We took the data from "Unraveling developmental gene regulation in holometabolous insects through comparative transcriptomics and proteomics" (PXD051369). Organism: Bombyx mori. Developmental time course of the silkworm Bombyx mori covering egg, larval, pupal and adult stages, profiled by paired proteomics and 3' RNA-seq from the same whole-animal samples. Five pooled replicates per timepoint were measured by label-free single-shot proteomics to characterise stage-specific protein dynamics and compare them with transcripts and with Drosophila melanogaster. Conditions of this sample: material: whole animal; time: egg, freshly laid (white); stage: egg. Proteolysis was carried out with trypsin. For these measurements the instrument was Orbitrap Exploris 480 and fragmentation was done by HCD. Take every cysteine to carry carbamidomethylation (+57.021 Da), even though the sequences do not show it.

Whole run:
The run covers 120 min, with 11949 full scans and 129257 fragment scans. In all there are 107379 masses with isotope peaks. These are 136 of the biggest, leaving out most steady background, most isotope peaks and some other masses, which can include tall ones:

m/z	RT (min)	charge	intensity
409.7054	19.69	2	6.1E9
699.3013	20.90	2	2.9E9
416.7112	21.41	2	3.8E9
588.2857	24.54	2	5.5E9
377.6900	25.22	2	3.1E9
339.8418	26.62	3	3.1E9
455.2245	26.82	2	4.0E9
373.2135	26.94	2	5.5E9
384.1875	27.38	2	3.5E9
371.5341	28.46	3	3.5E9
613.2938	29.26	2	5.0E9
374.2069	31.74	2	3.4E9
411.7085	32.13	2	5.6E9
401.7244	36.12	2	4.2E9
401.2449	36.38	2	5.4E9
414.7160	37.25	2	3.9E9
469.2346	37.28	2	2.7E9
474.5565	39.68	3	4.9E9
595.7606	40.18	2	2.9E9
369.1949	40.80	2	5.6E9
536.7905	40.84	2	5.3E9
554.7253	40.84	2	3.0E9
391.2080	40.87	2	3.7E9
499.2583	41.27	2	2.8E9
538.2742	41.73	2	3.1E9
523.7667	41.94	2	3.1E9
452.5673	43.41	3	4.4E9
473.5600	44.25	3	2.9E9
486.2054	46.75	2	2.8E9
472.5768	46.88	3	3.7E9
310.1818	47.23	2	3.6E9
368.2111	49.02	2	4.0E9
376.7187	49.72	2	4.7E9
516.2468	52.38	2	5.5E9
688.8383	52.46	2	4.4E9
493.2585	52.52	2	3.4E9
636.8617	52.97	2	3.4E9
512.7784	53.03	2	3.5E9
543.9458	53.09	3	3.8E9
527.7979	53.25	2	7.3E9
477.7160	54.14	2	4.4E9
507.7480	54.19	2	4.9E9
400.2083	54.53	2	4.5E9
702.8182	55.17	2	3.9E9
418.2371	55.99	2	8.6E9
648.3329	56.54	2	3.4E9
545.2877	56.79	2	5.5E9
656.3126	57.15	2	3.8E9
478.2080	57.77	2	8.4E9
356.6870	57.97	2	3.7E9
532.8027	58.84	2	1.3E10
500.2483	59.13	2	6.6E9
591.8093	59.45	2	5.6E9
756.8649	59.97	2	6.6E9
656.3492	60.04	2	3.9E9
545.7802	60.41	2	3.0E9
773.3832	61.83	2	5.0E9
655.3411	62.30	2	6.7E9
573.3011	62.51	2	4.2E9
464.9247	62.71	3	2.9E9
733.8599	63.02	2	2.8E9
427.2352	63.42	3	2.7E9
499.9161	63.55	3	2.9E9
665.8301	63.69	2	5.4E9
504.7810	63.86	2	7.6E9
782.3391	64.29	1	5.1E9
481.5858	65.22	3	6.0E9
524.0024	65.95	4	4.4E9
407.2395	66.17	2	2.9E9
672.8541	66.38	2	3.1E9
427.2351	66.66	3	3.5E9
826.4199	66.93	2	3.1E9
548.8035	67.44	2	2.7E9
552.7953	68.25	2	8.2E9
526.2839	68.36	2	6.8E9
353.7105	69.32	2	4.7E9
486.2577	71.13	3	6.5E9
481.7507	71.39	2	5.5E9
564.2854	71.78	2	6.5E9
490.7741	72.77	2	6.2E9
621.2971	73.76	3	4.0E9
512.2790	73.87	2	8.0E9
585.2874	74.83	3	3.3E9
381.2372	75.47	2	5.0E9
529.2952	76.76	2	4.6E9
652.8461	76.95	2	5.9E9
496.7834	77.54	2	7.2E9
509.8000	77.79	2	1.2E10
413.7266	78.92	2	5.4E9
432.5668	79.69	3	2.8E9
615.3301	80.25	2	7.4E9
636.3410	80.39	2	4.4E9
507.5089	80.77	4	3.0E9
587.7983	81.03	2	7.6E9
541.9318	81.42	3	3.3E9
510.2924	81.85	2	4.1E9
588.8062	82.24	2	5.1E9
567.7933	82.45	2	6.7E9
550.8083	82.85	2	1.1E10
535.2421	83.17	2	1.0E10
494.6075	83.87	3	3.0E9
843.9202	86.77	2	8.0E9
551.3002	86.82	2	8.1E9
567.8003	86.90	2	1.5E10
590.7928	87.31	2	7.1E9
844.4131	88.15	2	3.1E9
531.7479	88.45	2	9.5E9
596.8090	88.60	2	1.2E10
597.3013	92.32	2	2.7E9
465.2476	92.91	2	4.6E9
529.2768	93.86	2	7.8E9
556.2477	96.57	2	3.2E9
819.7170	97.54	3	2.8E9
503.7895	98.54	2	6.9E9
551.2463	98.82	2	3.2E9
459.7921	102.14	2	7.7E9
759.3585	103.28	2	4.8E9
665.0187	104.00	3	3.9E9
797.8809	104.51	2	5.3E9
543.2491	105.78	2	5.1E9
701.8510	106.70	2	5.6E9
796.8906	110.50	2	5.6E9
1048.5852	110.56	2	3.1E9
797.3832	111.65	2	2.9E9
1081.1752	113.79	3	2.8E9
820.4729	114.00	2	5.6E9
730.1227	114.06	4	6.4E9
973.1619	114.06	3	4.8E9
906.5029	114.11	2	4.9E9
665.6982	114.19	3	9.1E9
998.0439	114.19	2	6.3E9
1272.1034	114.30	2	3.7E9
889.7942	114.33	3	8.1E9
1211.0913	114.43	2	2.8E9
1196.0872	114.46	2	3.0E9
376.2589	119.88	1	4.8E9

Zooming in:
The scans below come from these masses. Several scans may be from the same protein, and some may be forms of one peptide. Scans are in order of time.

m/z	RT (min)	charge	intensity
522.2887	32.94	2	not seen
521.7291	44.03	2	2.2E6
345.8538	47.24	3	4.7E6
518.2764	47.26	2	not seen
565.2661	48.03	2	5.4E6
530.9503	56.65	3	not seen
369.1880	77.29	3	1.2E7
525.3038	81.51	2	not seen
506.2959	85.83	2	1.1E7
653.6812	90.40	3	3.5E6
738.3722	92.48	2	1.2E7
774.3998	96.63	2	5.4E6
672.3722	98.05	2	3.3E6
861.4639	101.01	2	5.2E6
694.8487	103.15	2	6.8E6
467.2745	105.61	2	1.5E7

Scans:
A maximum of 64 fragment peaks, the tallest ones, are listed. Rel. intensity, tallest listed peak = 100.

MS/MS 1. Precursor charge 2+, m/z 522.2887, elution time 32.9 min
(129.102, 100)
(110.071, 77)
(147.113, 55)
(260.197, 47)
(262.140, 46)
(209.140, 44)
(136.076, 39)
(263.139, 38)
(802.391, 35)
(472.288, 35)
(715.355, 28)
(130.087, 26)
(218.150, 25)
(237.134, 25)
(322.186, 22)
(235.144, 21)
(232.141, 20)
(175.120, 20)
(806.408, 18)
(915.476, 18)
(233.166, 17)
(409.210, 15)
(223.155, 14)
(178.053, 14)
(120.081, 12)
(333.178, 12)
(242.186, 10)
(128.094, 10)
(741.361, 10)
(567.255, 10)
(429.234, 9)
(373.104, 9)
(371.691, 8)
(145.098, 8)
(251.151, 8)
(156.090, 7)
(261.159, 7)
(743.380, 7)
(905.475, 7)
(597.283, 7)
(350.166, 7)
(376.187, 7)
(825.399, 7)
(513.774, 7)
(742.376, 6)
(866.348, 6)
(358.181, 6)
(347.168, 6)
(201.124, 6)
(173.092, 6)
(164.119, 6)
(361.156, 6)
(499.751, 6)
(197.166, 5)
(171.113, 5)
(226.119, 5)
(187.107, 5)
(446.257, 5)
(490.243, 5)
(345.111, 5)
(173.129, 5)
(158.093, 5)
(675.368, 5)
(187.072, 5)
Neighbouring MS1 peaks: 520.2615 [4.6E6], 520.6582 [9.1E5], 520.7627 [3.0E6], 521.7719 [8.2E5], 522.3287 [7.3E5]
Leading candidate: KLSPQSPMR
Confidence: fairly high, 90%
Protein: Vesicle-trafficking protein SEC22b-B (A0A8R2AJT8)
Explained peaks:
m/z 158.093: y1-NH3
m/z 175.120: y1
m/z 242.186: b2
m/z 358.181: y6(2+)
m/z 490.243: y4
m/z 513.774: p-NH3(2+)
m/z 715.355: y6
m/z 802.391: y7
m/z 915.476: y8

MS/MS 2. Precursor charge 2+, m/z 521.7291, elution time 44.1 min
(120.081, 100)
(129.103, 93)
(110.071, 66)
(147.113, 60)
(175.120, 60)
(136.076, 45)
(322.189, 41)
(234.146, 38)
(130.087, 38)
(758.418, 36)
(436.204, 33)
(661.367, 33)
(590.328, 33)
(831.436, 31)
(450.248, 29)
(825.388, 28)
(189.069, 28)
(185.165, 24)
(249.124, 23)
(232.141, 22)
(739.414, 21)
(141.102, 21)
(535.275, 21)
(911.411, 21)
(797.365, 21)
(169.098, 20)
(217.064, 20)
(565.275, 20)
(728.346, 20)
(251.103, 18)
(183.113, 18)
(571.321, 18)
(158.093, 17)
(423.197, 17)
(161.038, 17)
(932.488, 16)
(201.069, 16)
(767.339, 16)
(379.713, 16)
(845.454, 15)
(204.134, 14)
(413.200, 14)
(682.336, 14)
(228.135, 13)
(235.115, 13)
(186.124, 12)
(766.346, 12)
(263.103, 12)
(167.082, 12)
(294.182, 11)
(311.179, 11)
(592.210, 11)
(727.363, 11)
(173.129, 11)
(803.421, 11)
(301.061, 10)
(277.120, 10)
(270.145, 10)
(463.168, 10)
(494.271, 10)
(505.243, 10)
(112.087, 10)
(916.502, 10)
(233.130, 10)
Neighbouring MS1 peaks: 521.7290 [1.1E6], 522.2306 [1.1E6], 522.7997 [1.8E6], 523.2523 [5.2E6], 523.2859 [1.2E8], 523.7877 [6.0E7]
Leading candidate: MNDFVSDSK
Confidence: high, 99%
Protein: Pentatricopeptide repeat-containing protein 2 (A0A8R2AFI7)
Explained peaks:
m/z 120.081: imm(F)
m/z 129.103: y1-H2O
m/z 130.087: y1-NH3
m/z 147.113: y1
m/z 234.146: y2
m/z 436.204: y4
m/z 535.275: y5
m/z 682.336: y6
m/z 797.365: y7
m/z 911.411: y8

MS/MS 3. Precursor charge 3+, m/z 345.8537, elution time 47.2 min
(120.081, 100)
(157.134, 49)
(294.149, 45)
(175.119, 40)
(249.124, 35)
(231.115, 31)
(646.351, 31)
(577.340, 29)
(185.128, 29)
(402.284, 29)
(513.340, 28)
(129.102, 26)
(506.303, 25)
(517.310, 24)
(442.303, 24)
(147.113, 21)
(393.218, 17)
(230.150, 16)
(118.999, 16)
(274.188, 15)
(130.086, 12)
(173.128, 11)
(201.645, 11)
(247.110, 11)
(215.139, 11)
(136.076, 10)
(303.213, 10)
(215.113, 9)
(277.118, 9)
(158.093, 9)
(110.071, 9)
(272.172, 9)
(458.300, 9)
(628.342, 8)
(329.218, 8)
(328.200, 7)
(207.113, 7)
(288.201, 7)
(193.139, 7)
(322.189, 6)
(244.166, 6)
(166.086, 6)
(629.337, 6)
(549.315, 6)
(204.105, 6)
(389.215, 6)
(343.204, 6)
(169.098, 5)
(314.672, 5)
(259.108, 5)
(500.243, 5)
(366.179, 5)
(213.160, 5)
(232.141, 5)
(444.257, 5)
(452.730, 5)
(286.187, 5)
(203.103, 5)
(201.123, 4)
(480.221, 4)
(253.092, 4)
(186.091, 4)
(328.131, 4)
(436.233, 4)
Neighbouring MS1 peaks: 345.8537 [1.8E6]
Leading candidate: IEFEDVRK
Confidence: high, 99%
Protein: Pentatricopeptide repeat-containing protein 2 (A0A8R2AFI7)
Explained peaks:
m/z 120.081: imm(F)
m/z 129.102: y1-H2O
m/z 130.086: y1-NH3
m/z 147.113: y1
m/z 201.645: y3(2+)
m/z 215.139: a2
m/z 286.187: y2-NH3
m/z 303.213: y2
m/z 314.672: y5-H2O(2+)
m/z 402.284: y3
m/z 452.730: y7-H2O(2+)
m/z 500.243: int(EDVR)
m/z 517.310: y4
m/z 628.342: y5-H2O
m/z 646.351: y5

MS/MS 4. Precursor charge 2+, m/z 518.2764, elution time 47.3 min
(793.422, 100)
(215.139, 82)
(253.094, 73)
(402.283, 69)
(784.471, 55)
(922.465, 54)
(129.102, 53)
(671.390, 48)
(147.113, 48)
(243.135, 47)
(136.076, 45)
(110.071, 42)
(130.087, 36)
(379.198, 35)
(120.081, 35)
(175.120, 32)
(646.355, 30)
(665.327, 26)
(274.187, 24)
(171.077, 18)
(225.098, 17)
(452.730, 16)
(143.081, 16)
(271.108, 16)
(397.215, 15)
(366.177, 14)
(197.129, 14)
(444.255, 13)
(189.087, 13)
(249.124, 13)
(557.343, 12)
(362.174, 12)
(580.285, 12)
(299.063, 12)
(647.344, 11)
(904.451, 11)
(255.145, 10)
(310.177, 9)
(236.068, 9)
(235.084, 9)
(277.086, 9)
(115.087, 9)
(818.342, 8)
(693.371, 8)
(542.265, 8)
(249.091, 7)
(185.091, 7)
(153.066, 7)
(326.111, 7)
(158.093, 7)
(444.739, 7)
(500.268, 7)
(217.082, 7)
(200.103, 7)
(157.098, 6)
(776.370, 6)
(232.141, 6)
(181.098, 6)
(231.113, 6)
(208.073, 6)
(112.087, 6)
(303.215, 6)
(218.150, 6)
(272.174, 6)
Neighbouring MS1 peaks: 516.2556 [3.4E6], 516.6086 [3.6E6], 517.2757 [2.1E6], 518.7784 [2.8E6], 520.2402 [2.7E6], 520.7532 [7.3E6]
The same neutral mass as scan 3, in a different charge state and at about the same time. Recurring here: scan 3's y1, y2, y3 and y5.
Leading candidate: IEFEDVRK
Confidence: high, 99%
Protein: Pentatricopeptide repeat-containing protein 2 (A0A8R2AFI7)
Explained peaks:
m/z 112.087: imm(R-NH3)
m/z 120.081: imm(F)
m/z 129.102: y1-H2O
m/z 130.087: y1-NH3
m/z 147.113: y1
m/z 215.139: a2
m/z 243.135: b2
m/z 303.215: y2
m/z 397.215: y6(2+)
m/z 402.283: y3
m/z 452.730: y7-H2O(2+)
m/z 646.355: y5
m/z 793.422: y6
m/z 904.451: y7-H2O
m/z 922.465: y7

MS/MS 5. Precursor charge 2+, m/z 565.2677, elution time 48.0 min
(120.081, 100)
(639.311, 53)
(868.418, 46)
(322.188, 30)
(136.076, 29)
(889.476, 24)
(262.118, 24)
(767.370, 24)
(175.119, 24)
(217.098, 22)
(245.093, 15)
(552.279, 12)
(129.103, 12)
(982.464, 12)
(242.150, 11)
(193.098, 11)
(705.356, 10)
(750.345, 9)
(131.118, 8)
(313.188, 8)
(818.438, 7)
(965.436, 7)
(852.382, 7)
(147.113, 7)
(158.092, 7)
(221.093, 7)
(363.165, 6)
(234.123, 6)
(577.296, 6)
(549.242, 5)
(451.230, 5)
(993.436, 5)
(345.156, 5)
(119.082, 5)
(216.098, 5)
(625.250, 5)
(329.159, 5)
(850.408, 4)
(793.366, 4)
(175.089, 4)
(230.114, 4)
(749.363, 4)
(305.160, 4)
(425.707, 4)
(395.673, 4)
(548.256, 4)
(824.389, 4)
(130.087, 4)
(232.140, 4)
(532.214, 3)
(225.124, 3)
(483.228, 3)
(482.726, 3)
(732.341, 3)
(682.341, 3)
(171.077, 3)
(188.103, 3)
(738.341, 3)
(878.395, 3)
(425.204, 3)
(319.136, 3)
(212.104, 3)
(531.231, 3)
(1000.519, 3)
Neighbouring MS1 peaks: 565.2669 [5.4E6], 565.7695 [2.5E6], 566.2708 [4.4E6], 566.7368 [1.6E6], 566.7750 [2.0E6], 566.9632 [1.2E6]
Leading candidate: FNTQSTEFR
Confidence: high, 99%
Protein: Pentatricopeptide repeat-containing protein 2 (A0A8R2AFI7)
Explained peaks:
m/z 120.081: imm(F)
m/z 158.092: y1-NH3
m/z 175.119: y1
m/z 188.103: int(NT-CO)
m/z 212.104: int(TQ-H2O)
m/z 216.098: int(NT)
m/z 230.114: int(TQ)
m/z 234.123: a2
m/z 245.093: b2-NH3
m/z 262.118: b2
m/z 305.160: y2-NH3
m/z 322.188: y2
m/z 345.156: b3-H2O
m/z 363.165: b3
m/z 425.707: y7-H2O(2+)
m/z 451.230: y3
m/z 482.726: y8-H2O(2+)
m/z 483.228: y8-H2O(2+) iso1
m/z 552.279: y4
m/z 639.311: y5
m/z 749.363: y6-H2O
m/z 750.345: y6-NH3
m/z 767.370: y6
m/z 850.408: y7-H2O
m/z 868.418: y7
m/z 965.436: y8-NH3
m/z 982.464: y8

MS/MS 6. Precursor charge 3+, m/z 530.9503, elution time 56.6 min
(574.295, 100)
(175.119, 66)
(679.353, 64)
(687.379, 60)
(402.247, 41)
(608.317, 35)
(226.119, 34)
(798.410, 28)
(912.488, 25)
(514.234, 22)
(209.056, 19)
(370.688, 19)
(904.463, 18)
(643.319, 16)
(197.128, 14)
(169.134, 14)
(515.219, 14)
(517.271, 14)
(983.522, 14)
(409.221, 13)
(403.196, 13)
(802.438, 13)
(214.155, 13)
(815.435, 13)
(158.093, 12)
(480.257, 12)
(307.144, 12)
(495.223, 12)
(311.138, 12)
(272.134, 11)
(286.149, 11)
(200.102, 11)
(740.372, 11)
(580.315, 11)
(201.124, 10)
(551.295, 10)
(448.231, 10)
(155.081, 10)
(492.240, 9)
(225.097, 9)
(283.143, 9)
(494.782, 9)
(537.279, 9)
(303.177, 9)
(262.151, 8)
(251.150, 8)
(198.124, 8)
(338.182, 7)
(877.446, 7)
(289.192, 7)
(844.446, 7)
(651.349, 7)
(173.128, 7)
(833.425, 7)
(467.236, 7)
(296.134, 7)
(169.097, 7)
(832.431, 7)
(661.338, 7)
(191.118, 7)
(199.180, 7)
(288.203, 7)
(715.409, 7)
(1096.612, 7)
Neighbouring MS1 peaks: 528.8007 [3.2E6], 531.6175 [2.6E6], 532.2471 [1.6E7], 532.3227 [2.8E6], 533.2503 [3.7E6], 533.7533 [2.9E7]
Leading candidate: AGAASHLAPQLGDVQR
Confidence: high, 99%
Protein: Vesicle-trafficking protein SEC22b-B (A0A8R2AJT8)
Explained peaks:
m/z 158.093: y1-NH3
m/z 169.097: int(AP)
m/z 175.119: y1
m/z 198.124: int(PQ-CO)
m/z 200.102: b3
m/z 225.097: int(SH)
m/z 226.119: int(PQ)
m/z 251.150: int(HL)
m/z 286.149: y2-NH3
m/z 296.134: int(ASH)
m/z 303.177: y2
m/z 338.182: int(SHL)
m/z 402.247: y3
m/z 409.221: int(ASHL)
m/z 448.231: y8-NH3(2+)
m/z 517.271: y4
m/z 574.295: y5
m/z 608.317: b7
m/z 661.338: b8-H2O
m/z 679.353: b8
m/z 687.379: y6
m/z 798.410: y7-NH3
m/z 815.435: y7
m/z 904.463: b10
m/z 912.488: y8
m/z 983.522: y9
m/z 1096.612: y10

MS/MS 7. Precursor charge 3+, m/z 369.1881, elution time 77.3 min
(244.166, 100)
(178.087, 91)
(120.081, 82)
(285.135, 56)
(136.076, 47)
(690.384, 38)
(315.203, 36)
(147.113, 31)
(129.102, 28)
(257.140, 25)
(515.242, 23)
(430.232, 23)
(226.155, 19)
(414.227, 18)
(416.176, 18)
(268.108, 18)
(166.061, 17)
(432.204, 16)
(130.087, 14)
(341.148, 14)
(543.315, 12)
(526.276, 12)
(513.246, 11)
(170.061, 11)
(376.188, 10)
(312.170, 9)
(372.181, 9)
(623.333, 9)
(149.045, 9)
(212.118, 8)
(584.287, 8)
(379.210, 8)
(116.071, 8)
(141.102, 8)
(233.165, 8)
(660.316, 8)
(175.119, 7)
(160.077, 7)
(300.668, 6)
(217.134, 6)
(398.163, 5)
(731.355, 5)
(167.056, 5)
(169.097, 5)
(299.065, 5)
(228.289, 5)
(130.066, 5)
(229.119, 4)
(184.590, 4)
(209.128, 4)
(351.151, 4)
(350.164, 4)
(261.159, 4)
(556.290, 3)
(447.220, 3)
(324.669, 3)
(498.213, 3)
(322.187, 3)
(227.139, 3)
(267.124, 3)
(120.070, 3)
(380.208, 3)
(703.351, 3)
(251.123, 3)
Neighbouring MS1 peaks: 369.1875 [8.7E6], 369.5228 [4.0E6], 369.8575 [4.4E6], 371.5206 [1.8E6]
Leading candidate: MFHFLDAPK
Confidence: high, 99%
Protein: Pentatricopeptide repeat-containing protein 2 (A0A8R2AFI7)
Explained peaks:
m/z 120.081: imm(F)
m/z 129.102: y1-H2O
m/z 130.087: y1-NH3
m/z 147.113: y1
m/z 226.155: y2-H2O
m/z 227.139: y2-NH3
m/z 244.166: y2
m/z 251.123: a2
m/z 315.203: y3
m/z 376.188: int(FLD)
m/z 398.163: b3-H2O
m/z 414.227: y7(2+)
m/z 416.176: b3
m/z 430.232: y4
m/z 432.204: int(FHF)
m/z 513.246: int(HFLD)
m/z 543.315: y5
m/z 690.384: y6

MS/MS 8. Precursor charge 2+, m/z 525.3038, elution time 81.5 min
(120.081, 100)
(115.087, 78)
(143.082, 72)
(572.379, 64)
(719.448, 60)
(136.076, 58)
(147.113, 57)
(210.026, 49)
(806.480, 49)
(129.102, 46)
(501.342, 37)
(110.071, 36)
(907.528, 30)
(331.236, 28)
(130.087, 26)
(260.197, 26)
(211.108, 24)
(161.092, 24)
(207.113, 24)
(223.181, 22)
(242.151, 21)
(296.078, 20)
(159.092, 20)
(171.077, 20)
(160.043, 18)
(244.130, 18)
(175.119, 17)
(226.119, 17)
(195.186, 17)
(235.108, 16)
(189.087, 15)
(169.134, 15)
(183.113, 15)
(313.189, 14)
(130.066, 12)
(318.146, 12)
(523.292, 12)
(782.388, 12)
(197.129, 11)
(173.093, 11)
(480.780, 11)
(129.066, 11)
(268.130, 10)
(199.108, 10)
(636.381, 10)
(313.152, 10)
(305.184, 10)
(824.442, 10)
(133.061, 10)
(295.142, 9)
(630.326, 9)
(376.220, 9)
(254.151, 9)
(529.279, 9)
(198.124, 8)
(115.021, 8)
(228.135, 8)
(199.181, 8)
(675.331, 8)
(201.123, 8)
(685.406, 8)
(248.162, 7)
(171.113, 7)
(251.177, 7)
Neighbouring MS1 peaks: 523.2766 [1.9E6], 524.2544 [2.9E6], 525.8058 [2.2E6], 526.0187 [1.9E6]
Leading candidate: AATSFAGLALK
Confidence: high, 99%
Protein: Pentatricopeptide repeat-containing protein 2 (A0A8R2AFI7)
Explained peaks:
m/z 115.087: a2
m/z 120.081: imm(F)
m/z 129.066: int(AG)
m/z 129.102: y1-H2O
m/z 130.087: y1-NH3
m/z 143.082: b2
m/z 147.113: y1
m/z 161.092: int(TS-CO)
m/z 171.077: int(TS-H2O)
m/z 171.113: int(GL)
m/z 173.093: int(AT)
m/z 189.087: int(TS)
m/z 207.113: int(SF-CO)
m/z 226.119: b3-H2O
m/z 235.108: int(SF)
m/z 242.151: int(AGL)
m/z 244.130: b3
m/z 251.177: y5(2+)
m/z 260.197: y2
m/z 313.152: b4-H2O
m/z 313.189: int(AGLA)
m/z 331.236: y3
m/z 480.780: y10-H2O(2+)
m/z 501.342: y5
m/z 572.379: y6
m/z 719.448: y7
m/z 806.480: y8
m/z 907.528: y9

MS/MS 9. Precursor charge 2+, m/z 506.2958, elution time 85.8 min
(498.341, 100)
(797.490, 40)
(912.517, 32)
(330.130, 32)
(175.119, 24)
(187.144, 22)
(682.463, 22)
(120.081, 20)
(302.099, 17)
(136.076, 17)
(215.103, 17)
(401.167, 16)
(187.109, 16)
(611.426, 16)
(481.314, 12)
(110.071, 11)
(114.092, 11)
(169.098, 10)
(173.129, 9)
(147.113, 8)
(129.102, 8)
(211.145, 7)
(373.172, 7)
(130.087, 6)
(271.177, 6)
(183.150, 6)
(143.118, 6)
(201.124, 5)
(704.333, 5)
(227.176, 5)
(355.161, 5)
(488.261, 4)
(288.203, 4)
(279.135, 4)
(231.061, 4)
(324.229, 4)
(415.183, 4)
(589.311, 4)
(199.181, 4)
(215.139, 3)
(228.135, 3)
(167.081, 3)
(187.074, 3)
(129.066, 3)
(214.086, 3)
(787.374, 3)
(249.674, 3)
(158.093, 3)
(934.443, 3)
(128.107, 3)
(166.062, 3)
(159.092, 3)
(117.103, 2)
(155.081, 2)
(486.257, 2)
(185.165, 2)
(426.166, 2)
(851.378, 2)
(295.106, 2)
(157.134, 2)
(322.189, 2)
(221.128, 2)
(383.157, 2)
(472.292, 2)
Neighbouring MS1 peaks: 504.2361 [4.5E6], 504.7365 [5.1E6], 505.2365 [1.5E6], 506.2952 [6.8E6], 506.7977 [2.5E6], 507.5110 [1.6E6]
Leading candidate: VDDAIPILR
Confidence: high, 99%
Protein: Pentatricopeptide repeat-containing protein 2 (A0A8R2AFI7)
Explained peaks:
m/z 158.093: y1-NH3
m/z 175.119: y1
m/z 183.150: int(IP-CO)
m/z 187.074: int(DA)
m/z 187.109: a2
m/z 199.181: int(IL-CO)
m/z 211.145: int(IP)
m/z 215.103: b2
m/z 227.176: int(IL)
m/z 231.061: int(DD)
m/z 249.674: y4(2+)
m/z 271.177: y2-NH3
m/z 288.203: y2
m/z 302.099: int(DDA)
m/z 324.229: int(IPI)
m/z 330.130: b3
m/z 373.172: a4
m/z 383.157: b4-H2O
m/z 401.167: b4
m/z 415.183: int(DDAI)
m/z 481.314: y4-NH3
m/z 498.341: y4
m/z 611.426: y5
m/z 682.463: y6
m/z 797.490: y7
m/z 912.517: y8

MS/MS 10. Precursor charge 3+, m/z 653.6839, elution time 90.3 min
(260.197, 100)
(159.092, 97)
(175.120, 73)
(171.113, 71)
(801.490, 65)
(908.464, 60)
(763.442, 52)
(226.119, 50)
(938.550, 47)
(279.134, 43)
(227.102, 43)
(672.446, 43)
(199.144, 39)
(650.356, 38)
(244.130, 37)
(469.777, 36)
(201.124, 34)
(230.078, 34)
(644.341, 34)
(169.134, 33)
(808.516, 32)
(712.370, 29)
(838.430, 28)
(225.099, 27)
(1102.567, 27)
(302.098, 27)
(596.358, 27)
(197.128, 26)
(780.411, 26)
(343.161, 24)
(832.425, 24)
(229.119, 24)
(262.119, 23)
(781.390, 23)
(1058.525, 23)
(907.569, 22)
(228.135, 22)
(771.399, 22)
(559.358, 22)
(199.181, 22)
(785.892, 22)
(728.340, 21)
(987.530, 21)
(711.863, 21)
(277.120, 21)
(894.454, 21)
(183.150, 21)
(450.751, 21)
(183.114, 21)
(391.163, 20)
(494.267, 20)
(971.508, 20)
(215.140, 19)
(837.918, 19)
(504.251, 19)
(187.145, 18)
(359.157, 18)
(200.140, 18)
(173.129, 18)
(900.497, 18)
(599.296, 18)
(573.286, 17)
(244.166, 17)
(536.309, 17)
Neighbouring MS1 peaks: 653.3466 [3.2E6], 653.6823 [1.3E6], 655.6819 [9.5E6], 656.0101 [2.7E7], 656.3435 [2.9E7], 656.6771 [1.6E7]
Leading candidate: GLIDKDTLDSHLNFEIK with an M+1 precursor
Confidence: high, 99%
Protein: Pentatricopeptide repeat-containing protein 2 (A0A8R2AFI7)
Explained peaks:
m/z 171.113: b2
m/z 260.197: y2
m/z 359.157: int(DKD)
m/z 391.163: int(NFE)
m/z 450.751: y7(2+)
m/z 494.267: y8(2+)
m/z 536.309: y4
m/z 650.356: y5
m/z 711.863: b13(2+)
m/z 712.370: b13(2+) iso1
m/z 763.442: y6
m/z 771.399: y13-H2O(2+)
m/z 780.411: y13(2+)
m/z 837.918: y14(2+)
m/z 894.454: y15(2+)
m/z 900.497: y7
m/z 971.508: b9
m/z 987.530: y8
m/z 1058.525: b10
m/z 1102.567: y9

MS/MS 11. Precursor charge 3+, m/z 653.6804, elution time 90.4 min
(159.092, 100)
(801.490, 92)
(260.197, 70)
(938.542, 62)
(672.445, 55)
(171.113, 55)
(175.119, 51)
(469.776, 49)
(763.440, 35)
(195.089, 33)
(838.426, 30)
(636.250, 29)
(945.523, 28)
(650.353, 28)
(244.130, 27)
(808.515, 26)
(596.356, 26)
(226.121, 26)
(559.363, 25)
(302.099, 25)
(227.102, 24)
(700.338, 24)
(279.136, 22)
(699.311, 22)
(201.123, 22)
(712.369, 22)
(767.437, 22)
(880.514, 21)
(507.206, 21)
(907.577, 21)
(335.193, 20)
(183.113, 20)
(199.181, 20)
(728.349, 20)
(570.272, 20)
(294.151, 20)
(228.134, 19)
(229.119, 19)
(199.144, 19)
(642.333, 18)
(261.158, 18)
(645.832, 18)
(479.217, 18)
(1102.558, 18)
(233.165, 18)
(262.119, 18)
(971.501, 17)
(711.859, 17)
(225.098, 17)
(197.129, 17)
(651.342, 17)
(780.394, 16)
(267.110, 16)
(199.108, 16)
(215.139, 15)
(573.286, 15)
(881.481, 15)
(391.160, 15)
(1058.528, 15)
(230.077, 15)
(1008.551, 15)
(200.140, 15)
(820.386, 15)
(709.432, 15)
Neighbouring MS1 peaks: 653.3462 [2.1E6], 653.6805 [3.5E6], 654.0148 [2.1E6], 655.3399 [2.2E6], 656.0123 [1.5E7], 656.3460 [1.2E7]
Leading candidate: GLIDKDTLDSHLNFEIK with an M+1 precursor
Confidence: high, 99%
Protein: Pentatricopeptide repeat-containing protein 2 (A0A8R2AFI7)
Explained peaks:
m/z 171.113: b2
m/z 260.197: y2
m/z 642.333: b6
m/z 645.832: b12-H2O(2+)
m/z 650.353: y5
m/z 711.859: b13(2+)
m/z 763.440: y6
m/z 780.394: y13(2+)
m/z 971.501: b9
m/z 1058.528: b10
m/z 1102.558: y9

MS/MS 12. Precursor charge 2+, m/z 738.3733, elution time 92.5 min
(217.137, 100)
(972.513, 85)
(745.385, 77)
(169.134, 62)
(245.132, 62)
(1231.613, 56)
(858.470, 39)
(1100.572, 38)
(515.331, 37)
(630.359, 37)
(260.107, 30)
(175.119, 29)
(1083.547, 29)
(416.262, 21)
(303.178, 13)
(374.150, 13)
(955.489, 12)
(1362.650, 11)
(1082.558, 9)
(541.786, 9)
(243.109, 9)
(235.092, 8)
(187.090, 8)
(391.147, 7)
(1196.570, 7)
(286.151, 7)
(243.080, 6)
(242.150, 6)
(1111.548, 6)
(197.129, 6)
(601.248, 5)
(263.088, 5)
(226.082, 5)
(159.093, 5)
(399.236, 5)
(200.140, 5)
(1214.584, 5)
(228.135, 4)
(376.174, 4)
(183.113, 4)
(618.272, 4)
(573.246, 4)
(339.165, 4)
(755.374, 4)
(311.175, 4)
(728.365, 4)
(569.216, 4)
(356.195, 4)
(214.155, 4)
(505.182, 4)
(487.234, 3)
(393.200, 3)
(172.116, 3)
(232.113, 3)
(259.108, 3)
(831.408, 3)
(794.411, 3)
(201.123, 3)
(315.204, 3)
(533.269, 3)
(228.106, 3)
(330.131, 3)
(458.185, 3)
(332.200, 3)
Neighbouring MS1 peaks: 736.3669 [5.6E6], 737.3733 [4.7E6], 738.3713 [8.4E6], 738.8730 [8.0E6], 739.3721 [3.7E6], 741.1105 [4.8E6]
Leading candidate: IMMQNIDDVLQR
Confidence: high, 99%
Protein: Vesicle-trafficking protein SEC22b-B (A0A8R2AJT8)
Explained peaks:
m/z 175.119: y1
m/z 200.140: int(NI-CO)
m/z 214.155: int(LQ-CO)
m/z 217.137: a2
m/z 228.135: int(NI)
m/z 232.113: int(MQ-CO)
m/z 235.092: int(MM-CO)
m/z 242.150: int(LQ)
m/z 243.109: int(QN)
m/z 245.132: b2
m/z 260.107: int(MQ)
m/z 263.088: int(MM)
m/z 286.151: y2-NH3
m/z 303.178: y2
m/z 330.131: int(DDV)
m/z 356.195: int(QNI)
m/z 374.150: int(MQN)
m/z 376.174: b3
m/z 391.147: int(MMQ)
m/z 399.236: y3-NH3
m/z 416.262: y3
m/z 487.234: int(MQNI)
m/z 515.331: y4
m/z 541.786: y9-H2O(2+)
m/z 601.248: b5-NH3
m/z 618.272: b5
m/z 630.359: y5
m/z 728.365: y6-NH3
m/z 745.385: y6
m/z 858.470: y7
m/z 955.489: y8-NH3
m/z 972.513: y8
m/z 1082.558: y9-H2O
m/z 1083.547: y9-NH3
m/z 1100.572: y9
m/z 1214.584: y10-NH3
m/z 1231.613: y10
m/z 1362.650: y11

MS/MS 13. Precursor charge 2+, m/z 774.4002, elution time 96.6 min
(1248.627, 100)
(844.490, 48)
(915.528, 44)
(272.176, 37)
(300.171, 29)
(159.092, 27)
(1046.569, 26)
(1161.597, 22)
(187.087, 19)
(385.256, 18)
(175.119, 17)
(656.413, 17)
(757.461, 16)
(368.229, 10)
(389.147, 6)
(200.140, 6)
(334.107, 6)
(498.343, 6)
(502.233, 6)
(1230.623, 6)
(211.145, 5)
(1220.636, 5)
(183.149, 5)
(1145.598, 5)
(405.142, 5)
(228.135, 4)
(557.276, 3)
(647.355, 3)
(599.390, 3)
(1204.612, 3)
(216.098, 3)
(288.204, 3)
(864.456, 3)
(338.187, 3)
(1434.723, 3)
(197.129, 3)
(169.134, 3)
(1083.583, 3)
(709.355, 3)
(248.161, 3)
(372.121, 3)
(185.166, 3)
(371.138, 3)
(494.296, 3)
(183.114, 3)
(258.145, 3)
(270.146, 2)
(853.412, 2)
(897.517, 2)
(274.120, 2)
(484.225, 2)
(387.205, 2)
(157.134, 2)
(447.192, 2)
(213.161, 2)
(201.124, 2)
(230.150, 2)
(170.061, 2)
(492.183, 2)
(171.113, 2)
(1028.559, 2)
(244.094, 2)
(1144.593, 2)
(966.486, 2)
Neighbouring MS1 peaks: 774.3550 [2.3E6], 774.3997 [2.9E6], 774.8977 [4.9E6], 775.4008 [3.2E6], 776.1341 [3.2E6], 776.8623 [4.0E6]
Leading candidate: LWSDMASTGTLPLR
Confidence: high, 99%
Protein: Pentatricopeptide repeat-containing protein 2 (A0A8R2AFI7)
Explained peaks:
m/z 159.092: imm(W)
m/z 175.119: y1
m/z 183.149: int(LP-CO)
m/z 211.145: int(LP)
m/z 272.176: a2
m/z 274.120: int(WS)
m/z 288.204: y2
m/z 300.171: b2
m/z 334.107: int(SDM)
m/z 368.229: y3-NH3
m/z 371.138: int(WSD-H2O)
m/z 385.256: y3
m/z 387.205: b3
m/z 389.147: int(WSD)
m/z 405.142: int(SDMA)
m/z 484.225: b4-H2O
m/z 498.343: y4
m/z 502.233: b4
m/z 599.390: y5
m/z 656.413: y6
m/z 757.461: y7
m/z 844.490: y8
m/z 897.517: y9-H2O
m/z 915.528: y9
m/z 1028.559: y10-H2O
m/z 1046.569: y10
m/z 1161.597: y11
m/z 1230.623: y12-H2O
m/z 1248.627: y12
m/z 1434.723: y13

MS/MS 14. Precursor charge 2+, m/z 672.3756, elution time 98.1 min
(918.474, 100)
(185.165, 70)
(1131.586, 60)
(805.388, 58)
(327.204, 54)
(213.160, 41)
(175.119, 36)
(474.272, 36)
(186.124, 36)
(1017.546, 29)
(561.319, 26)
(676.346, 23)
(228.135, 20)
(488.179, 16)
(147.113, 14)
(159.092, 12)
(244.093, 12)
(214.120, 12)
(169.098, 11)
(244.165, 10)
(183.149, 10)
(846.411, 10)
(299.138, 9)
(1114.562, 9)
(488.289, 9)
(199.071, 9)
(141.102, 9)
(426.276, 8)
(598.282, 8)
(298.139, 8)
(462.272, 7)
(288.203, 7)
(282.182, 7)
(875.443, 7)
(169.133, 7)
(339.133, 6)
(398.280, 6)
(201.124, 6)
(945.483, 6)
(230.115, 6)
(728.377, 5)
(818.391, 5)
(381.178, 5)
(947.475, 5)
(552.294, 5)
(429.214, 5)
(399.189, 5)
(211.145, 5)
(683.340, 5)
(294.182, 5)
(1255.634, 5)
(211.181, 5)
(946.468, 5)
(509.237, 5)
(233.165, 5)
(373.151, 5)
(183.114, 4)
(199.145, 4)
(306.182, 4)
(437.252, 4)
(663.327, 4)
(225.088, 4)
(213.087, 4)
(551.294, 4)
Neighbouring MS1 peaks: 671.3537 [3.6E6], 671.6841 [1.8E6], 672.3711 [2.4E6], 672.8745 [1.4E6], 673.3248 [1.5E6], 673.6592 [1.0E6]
Leading candidate: VLNVLEDCIIR
Confidence: fairly high, 90%
Protein: Uncharacterized protein (A0A8R1WMA7)
Explained peaks:
m/z 175.119: y1
m/z 185.165: a2
m/z 186.124: int(NV-CO)
m/z 213.160: b2
m/z 214.120: int(NV)
m/z 228.135: int(LN)
m/z 288.203: y2
m/z 327.204: b3
m/z 398.280: a4
m/z 426.276: b4
m/z 561.319: y4
m/z 676.346: y5
m/z 805.388: y6
m/z 918.474: y7
m/z 1017.546: y8
m/z 1114.562: y9-NH3
m/z 1131.586: y9

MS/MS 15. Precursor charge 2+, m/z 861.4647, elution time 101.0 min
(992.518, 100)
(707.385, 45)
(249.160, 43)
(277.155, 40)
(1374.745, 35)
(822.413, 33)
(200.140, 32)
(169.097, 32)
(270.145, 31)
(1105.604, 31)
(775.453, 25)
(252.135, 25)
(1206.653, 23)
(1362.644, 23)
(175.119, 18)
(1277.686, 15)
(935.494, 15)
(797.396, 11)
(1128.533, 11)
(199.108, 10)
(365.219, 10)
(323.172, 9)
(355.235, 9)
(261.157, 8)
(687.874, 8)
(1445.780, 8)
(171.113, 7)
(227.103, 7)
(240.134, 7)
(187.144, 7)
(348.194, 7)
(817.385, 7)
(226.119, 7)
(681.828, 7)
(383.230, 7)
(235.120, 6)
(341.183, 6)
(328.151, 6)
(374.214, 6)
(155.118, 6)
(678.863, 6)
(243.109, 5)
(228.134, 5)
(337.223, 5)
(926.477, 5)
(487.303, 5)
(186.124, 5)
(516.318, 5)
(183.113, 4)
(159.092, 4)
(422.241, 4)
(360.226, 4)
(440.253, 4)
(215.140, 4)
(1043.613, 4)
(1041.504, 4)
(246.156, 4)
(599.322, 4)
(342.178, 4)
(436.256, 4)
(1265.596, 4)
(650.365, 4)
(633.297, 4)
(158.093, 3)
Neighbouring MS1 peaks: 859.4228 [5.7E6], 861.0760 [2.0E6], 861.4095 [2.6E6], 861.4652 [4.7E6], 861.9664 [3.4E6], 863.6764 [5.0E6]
Leading candidate: LYAPATIGIDGYLQAR
Confidence: high, 99%
Protein: Pentatricopeptide repeat-containing protein 2 (A0A8R2AFI7)
Explained peaks:
m/z 158.093: y1-NH3
m/z 169.097: int(AP)
m/z 171.113: int(IG)
m/z 175.119: y1
m/z 187.144: int(TI-CO)
m/z 215.140: int(TI)
m/z 240.134: int(APA)
m/z 246.156: y2
m/z 249.160: a2
m/z 252.135: int(PAT-H2O)
m/z 270.145: int(PAT)
m/z 277.155: b2
m/z 341.183: int(APAT)
m/z 348.194: b3
m/z 374.214: y3
m/z 383.230: int(PATI)
m/z 440.253: int(PATIG)
m/z 487.303: y4
m/z 599.322: b6-H2O
m/z 650.365: y5
m/z 678.863: y13-H2O(2+)
m/z 687.874: y13(2+)
m/z 707.385: y6
m/z 822.413: y7
m/z 935.494: y8
m/z 992.518: y9
m/z 1105.604: y10
m/z 1206.653: y11
m/z 1277.686: y12
m/z 1374.745: y13
m/z 1445.780: y14

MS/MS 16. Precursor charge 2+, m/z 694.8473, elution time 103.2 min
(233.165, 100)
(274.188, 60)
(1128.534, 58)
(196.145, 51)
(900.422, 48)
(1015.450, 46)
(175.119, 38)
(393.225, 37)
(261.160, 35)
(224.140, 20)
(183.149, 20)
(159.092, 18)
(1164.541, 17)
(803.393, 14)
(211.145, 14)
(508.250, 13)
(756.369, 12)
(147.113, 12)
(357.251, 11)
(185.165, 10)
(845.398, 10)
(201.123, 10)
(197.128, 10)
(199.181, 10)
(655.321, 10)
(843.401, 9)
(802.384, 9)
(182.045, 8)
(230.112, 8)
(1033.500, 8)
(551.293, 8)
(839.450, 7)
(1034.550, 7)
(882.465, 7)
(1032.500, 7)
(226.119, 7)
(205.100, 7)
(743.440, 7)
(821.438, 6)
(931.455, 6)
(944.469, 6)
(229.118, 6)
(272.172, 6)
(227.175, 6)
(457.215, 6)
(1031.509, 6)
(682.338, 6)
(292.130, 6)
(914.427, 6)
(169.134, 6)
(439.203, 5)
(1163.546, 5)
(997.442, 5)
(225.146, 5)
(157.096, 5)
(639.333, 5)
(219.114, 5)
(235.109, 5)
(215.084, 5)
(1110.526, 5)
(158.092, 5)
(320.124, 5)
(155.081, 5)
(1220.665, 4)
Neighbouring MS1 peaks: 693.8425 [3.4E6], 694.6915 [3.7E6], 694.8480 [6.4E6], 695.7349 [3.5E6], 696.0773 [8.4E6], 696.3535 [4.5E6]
Leading candidate: FILDGSGYFDVR
Confidence: high, 99%
Protein: Acireductone dioxygenase (101740178, A0A8R1WIA3)
Explained peaks:
m/z 158.092: y1-NH3
m/z 175.119: y1
m/z 199.181: int(IL-CO)
m/z 201.123: int(LD-CO)
m/z 227.175: int(IL)
m/z 229.118: int(LD)
m/z 233.165: a2
m/z 261.160: b2
m/z 274.188: y2
m/z 756.369: y6
m/z 843.401: y7
m/z 900.422: y8
m/z 997.442: y9-H2O
m/z 1015.450: y9
m/z 1110.526: y10-H2O
m/z 1128.534: y10

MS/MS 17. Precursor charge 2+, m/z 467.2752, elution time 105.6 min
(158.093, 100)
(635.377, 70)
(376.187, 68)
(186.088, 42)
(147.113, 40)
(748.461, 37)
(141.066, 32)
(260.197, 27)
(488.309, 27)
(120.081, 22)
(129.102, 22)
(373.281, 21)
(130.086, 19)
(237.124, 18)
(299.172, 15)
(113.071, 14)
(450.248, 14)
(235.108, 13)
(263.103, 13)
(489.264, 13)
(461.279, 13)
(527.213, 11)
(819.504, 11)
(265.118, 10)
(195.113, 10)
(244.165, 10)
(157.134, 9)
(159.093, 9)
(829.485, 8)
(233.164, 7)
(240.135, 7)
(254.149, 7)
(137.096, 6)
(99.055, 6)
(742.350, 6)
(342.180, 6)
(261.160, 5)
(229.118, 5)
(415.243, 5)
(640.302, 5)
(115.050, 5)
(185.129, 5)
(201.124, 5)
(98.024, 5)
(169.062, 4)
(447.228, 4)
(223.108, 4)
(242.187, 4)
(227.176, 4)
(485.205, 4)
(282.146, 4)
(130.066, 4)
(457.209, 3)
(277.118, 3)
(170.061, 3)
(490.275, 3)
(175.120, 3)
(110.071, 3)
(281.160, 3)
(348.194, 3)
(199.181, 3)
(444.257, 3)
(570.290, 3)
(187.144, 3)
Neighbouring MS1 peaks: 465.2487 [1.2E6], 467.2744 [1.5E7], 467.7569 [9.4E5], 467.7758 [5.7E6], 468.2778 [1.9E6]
Leading candidate: NALFDLLK
Confidence: high, 99%
Protein: Uncharacterized protein (A0A8R1WMA7)
Explained peaks:
m/z 120.081: imm(F)
m/z 129.102: y1-H2O
m/z 130.086: y1-NH3
m/z 147.113: y1
m/z 157.134: int(AL-CO)
m/z 158.093: a2
m/z 169.062: b2-NH3
m/z 185.129: int(AL)
m/z 186.088: b2
m/z 199.181: int(LL-CO)
m/z 201.124: int(DL-CO)
m/z 227.176: int(LL)
m/z 229.118: int(DL)
m/z 233.164: int(LF-CO)
m/z 235.108: int(FD-CO)
m/z 242.187: y2-H2O
m/z 260.197: y2
m/z 261.160: int(LF)
m/z 263.103: int(FD)
m/z 281.160: b3-H2O
m/z 282.146: b3-NH3
m/z 299.172: b3
m/z 373.281: y3
m/z 376.187: int(LFD)
m/z 447.228: int(ALFD)
m/z 488.309: y4
m/z 635.377: y5
m/z 748.461: y6
m/z 819.504: y7

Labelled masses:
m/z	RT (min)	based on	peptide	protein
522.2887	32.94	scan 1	KLSPQSPMR	Vesicle-trafficking protein SEC22b-B (A0A8R2AJT8)
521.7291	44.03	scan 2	MNDFVSDSK	Pentatricopeptide repeat-containing protein 2 (A0A8R2AFI7)
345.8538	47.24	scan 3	IEFEDVRK	Pentatricopeptide repeat-containing protein 2 (A0A8R2AFI7)
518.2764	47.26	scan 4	IEFEDVRK	Pentatricopeptide repeat-containing protein 2 (A0A8R2AFI7)
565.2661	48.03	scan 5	FNTQSTEFR	Pentatricopeptide repeat-containing protein 2 (A0A8R2AFI7)
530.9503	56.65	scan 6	AGAASHLAPQLGDVQR	Vesicle-trafficking protein SEC22b-B (A0A8R2AJT8)
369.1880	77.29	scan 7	MFHFLDAPK	Pentatricopeptide repeat-containing protein 2 (A0A8R2AFI7)
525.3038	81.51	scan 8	AATSFAGLALK	Pentatricopeptide repeat-containing protein 2 (A0A8R2AFI7)
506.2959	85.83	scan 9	VDDAIPILR	Pentatricopeptide repeat-containing protein 2 (A0A8R2AFI7)
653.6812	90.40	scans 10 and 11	GLIDKDTLDSHLNFEIK with an M+1 precursor	Pentatricopeptide repeat-containing protein 2 (A0A8R2AFI7)
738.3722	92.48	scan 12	IMMQNIDDVLQR	Vesicle-trafficking protein SEC22b-B (A0A8R2AJT8)
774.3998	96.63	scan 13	LWSDMASTGTLPLR	Pentatricopeptide repeat-containing protein 2 (A0A8R2AFI7)
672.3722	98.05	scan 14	VLNVLEDCIIR	Uncharacterized protein (A0A8R1WMA7)
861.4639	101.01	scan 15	LYAPATIGIDGYLQAR	Pentatricopeptide repeat-containing protein 2 (A0A8R2AFI7)
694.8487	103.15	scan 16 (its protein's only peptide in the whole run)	FILDGSGYFDVR	Acireductone dioxygenase (A0A8R1WIA3) (rests on one peptide)
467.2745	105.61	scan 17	NALFDLLK	Uncharacterized protein (A0A8R1WMA7)

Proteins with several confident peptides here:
- Scans 1, 6 and 12: 3 peptides of Vesicle-trafficking protein SEC22b-B (A0A8R2AJT8). These scans cover residues 43-51 and 136-163 of its 217 residues.
- Scans 2, 3, 4, 5, 7, 8, 9, 10, 11, 13 and 15: 9 peptides of Pentatricopeptide repeat-containing protein 2 (A0A8R2AFI7). These scans cover residues 34-49, 67-75, 105-113, 126-134, 215-228, 230-240, 275-283, 321-328 and 334-350 of its 381 residues.
- Scans 14 and 17: 2 peptides of Uncharacterized protein (A0A8R1WMA7). These scans cover residues 830-837 and 962-972 of its 1194 residues.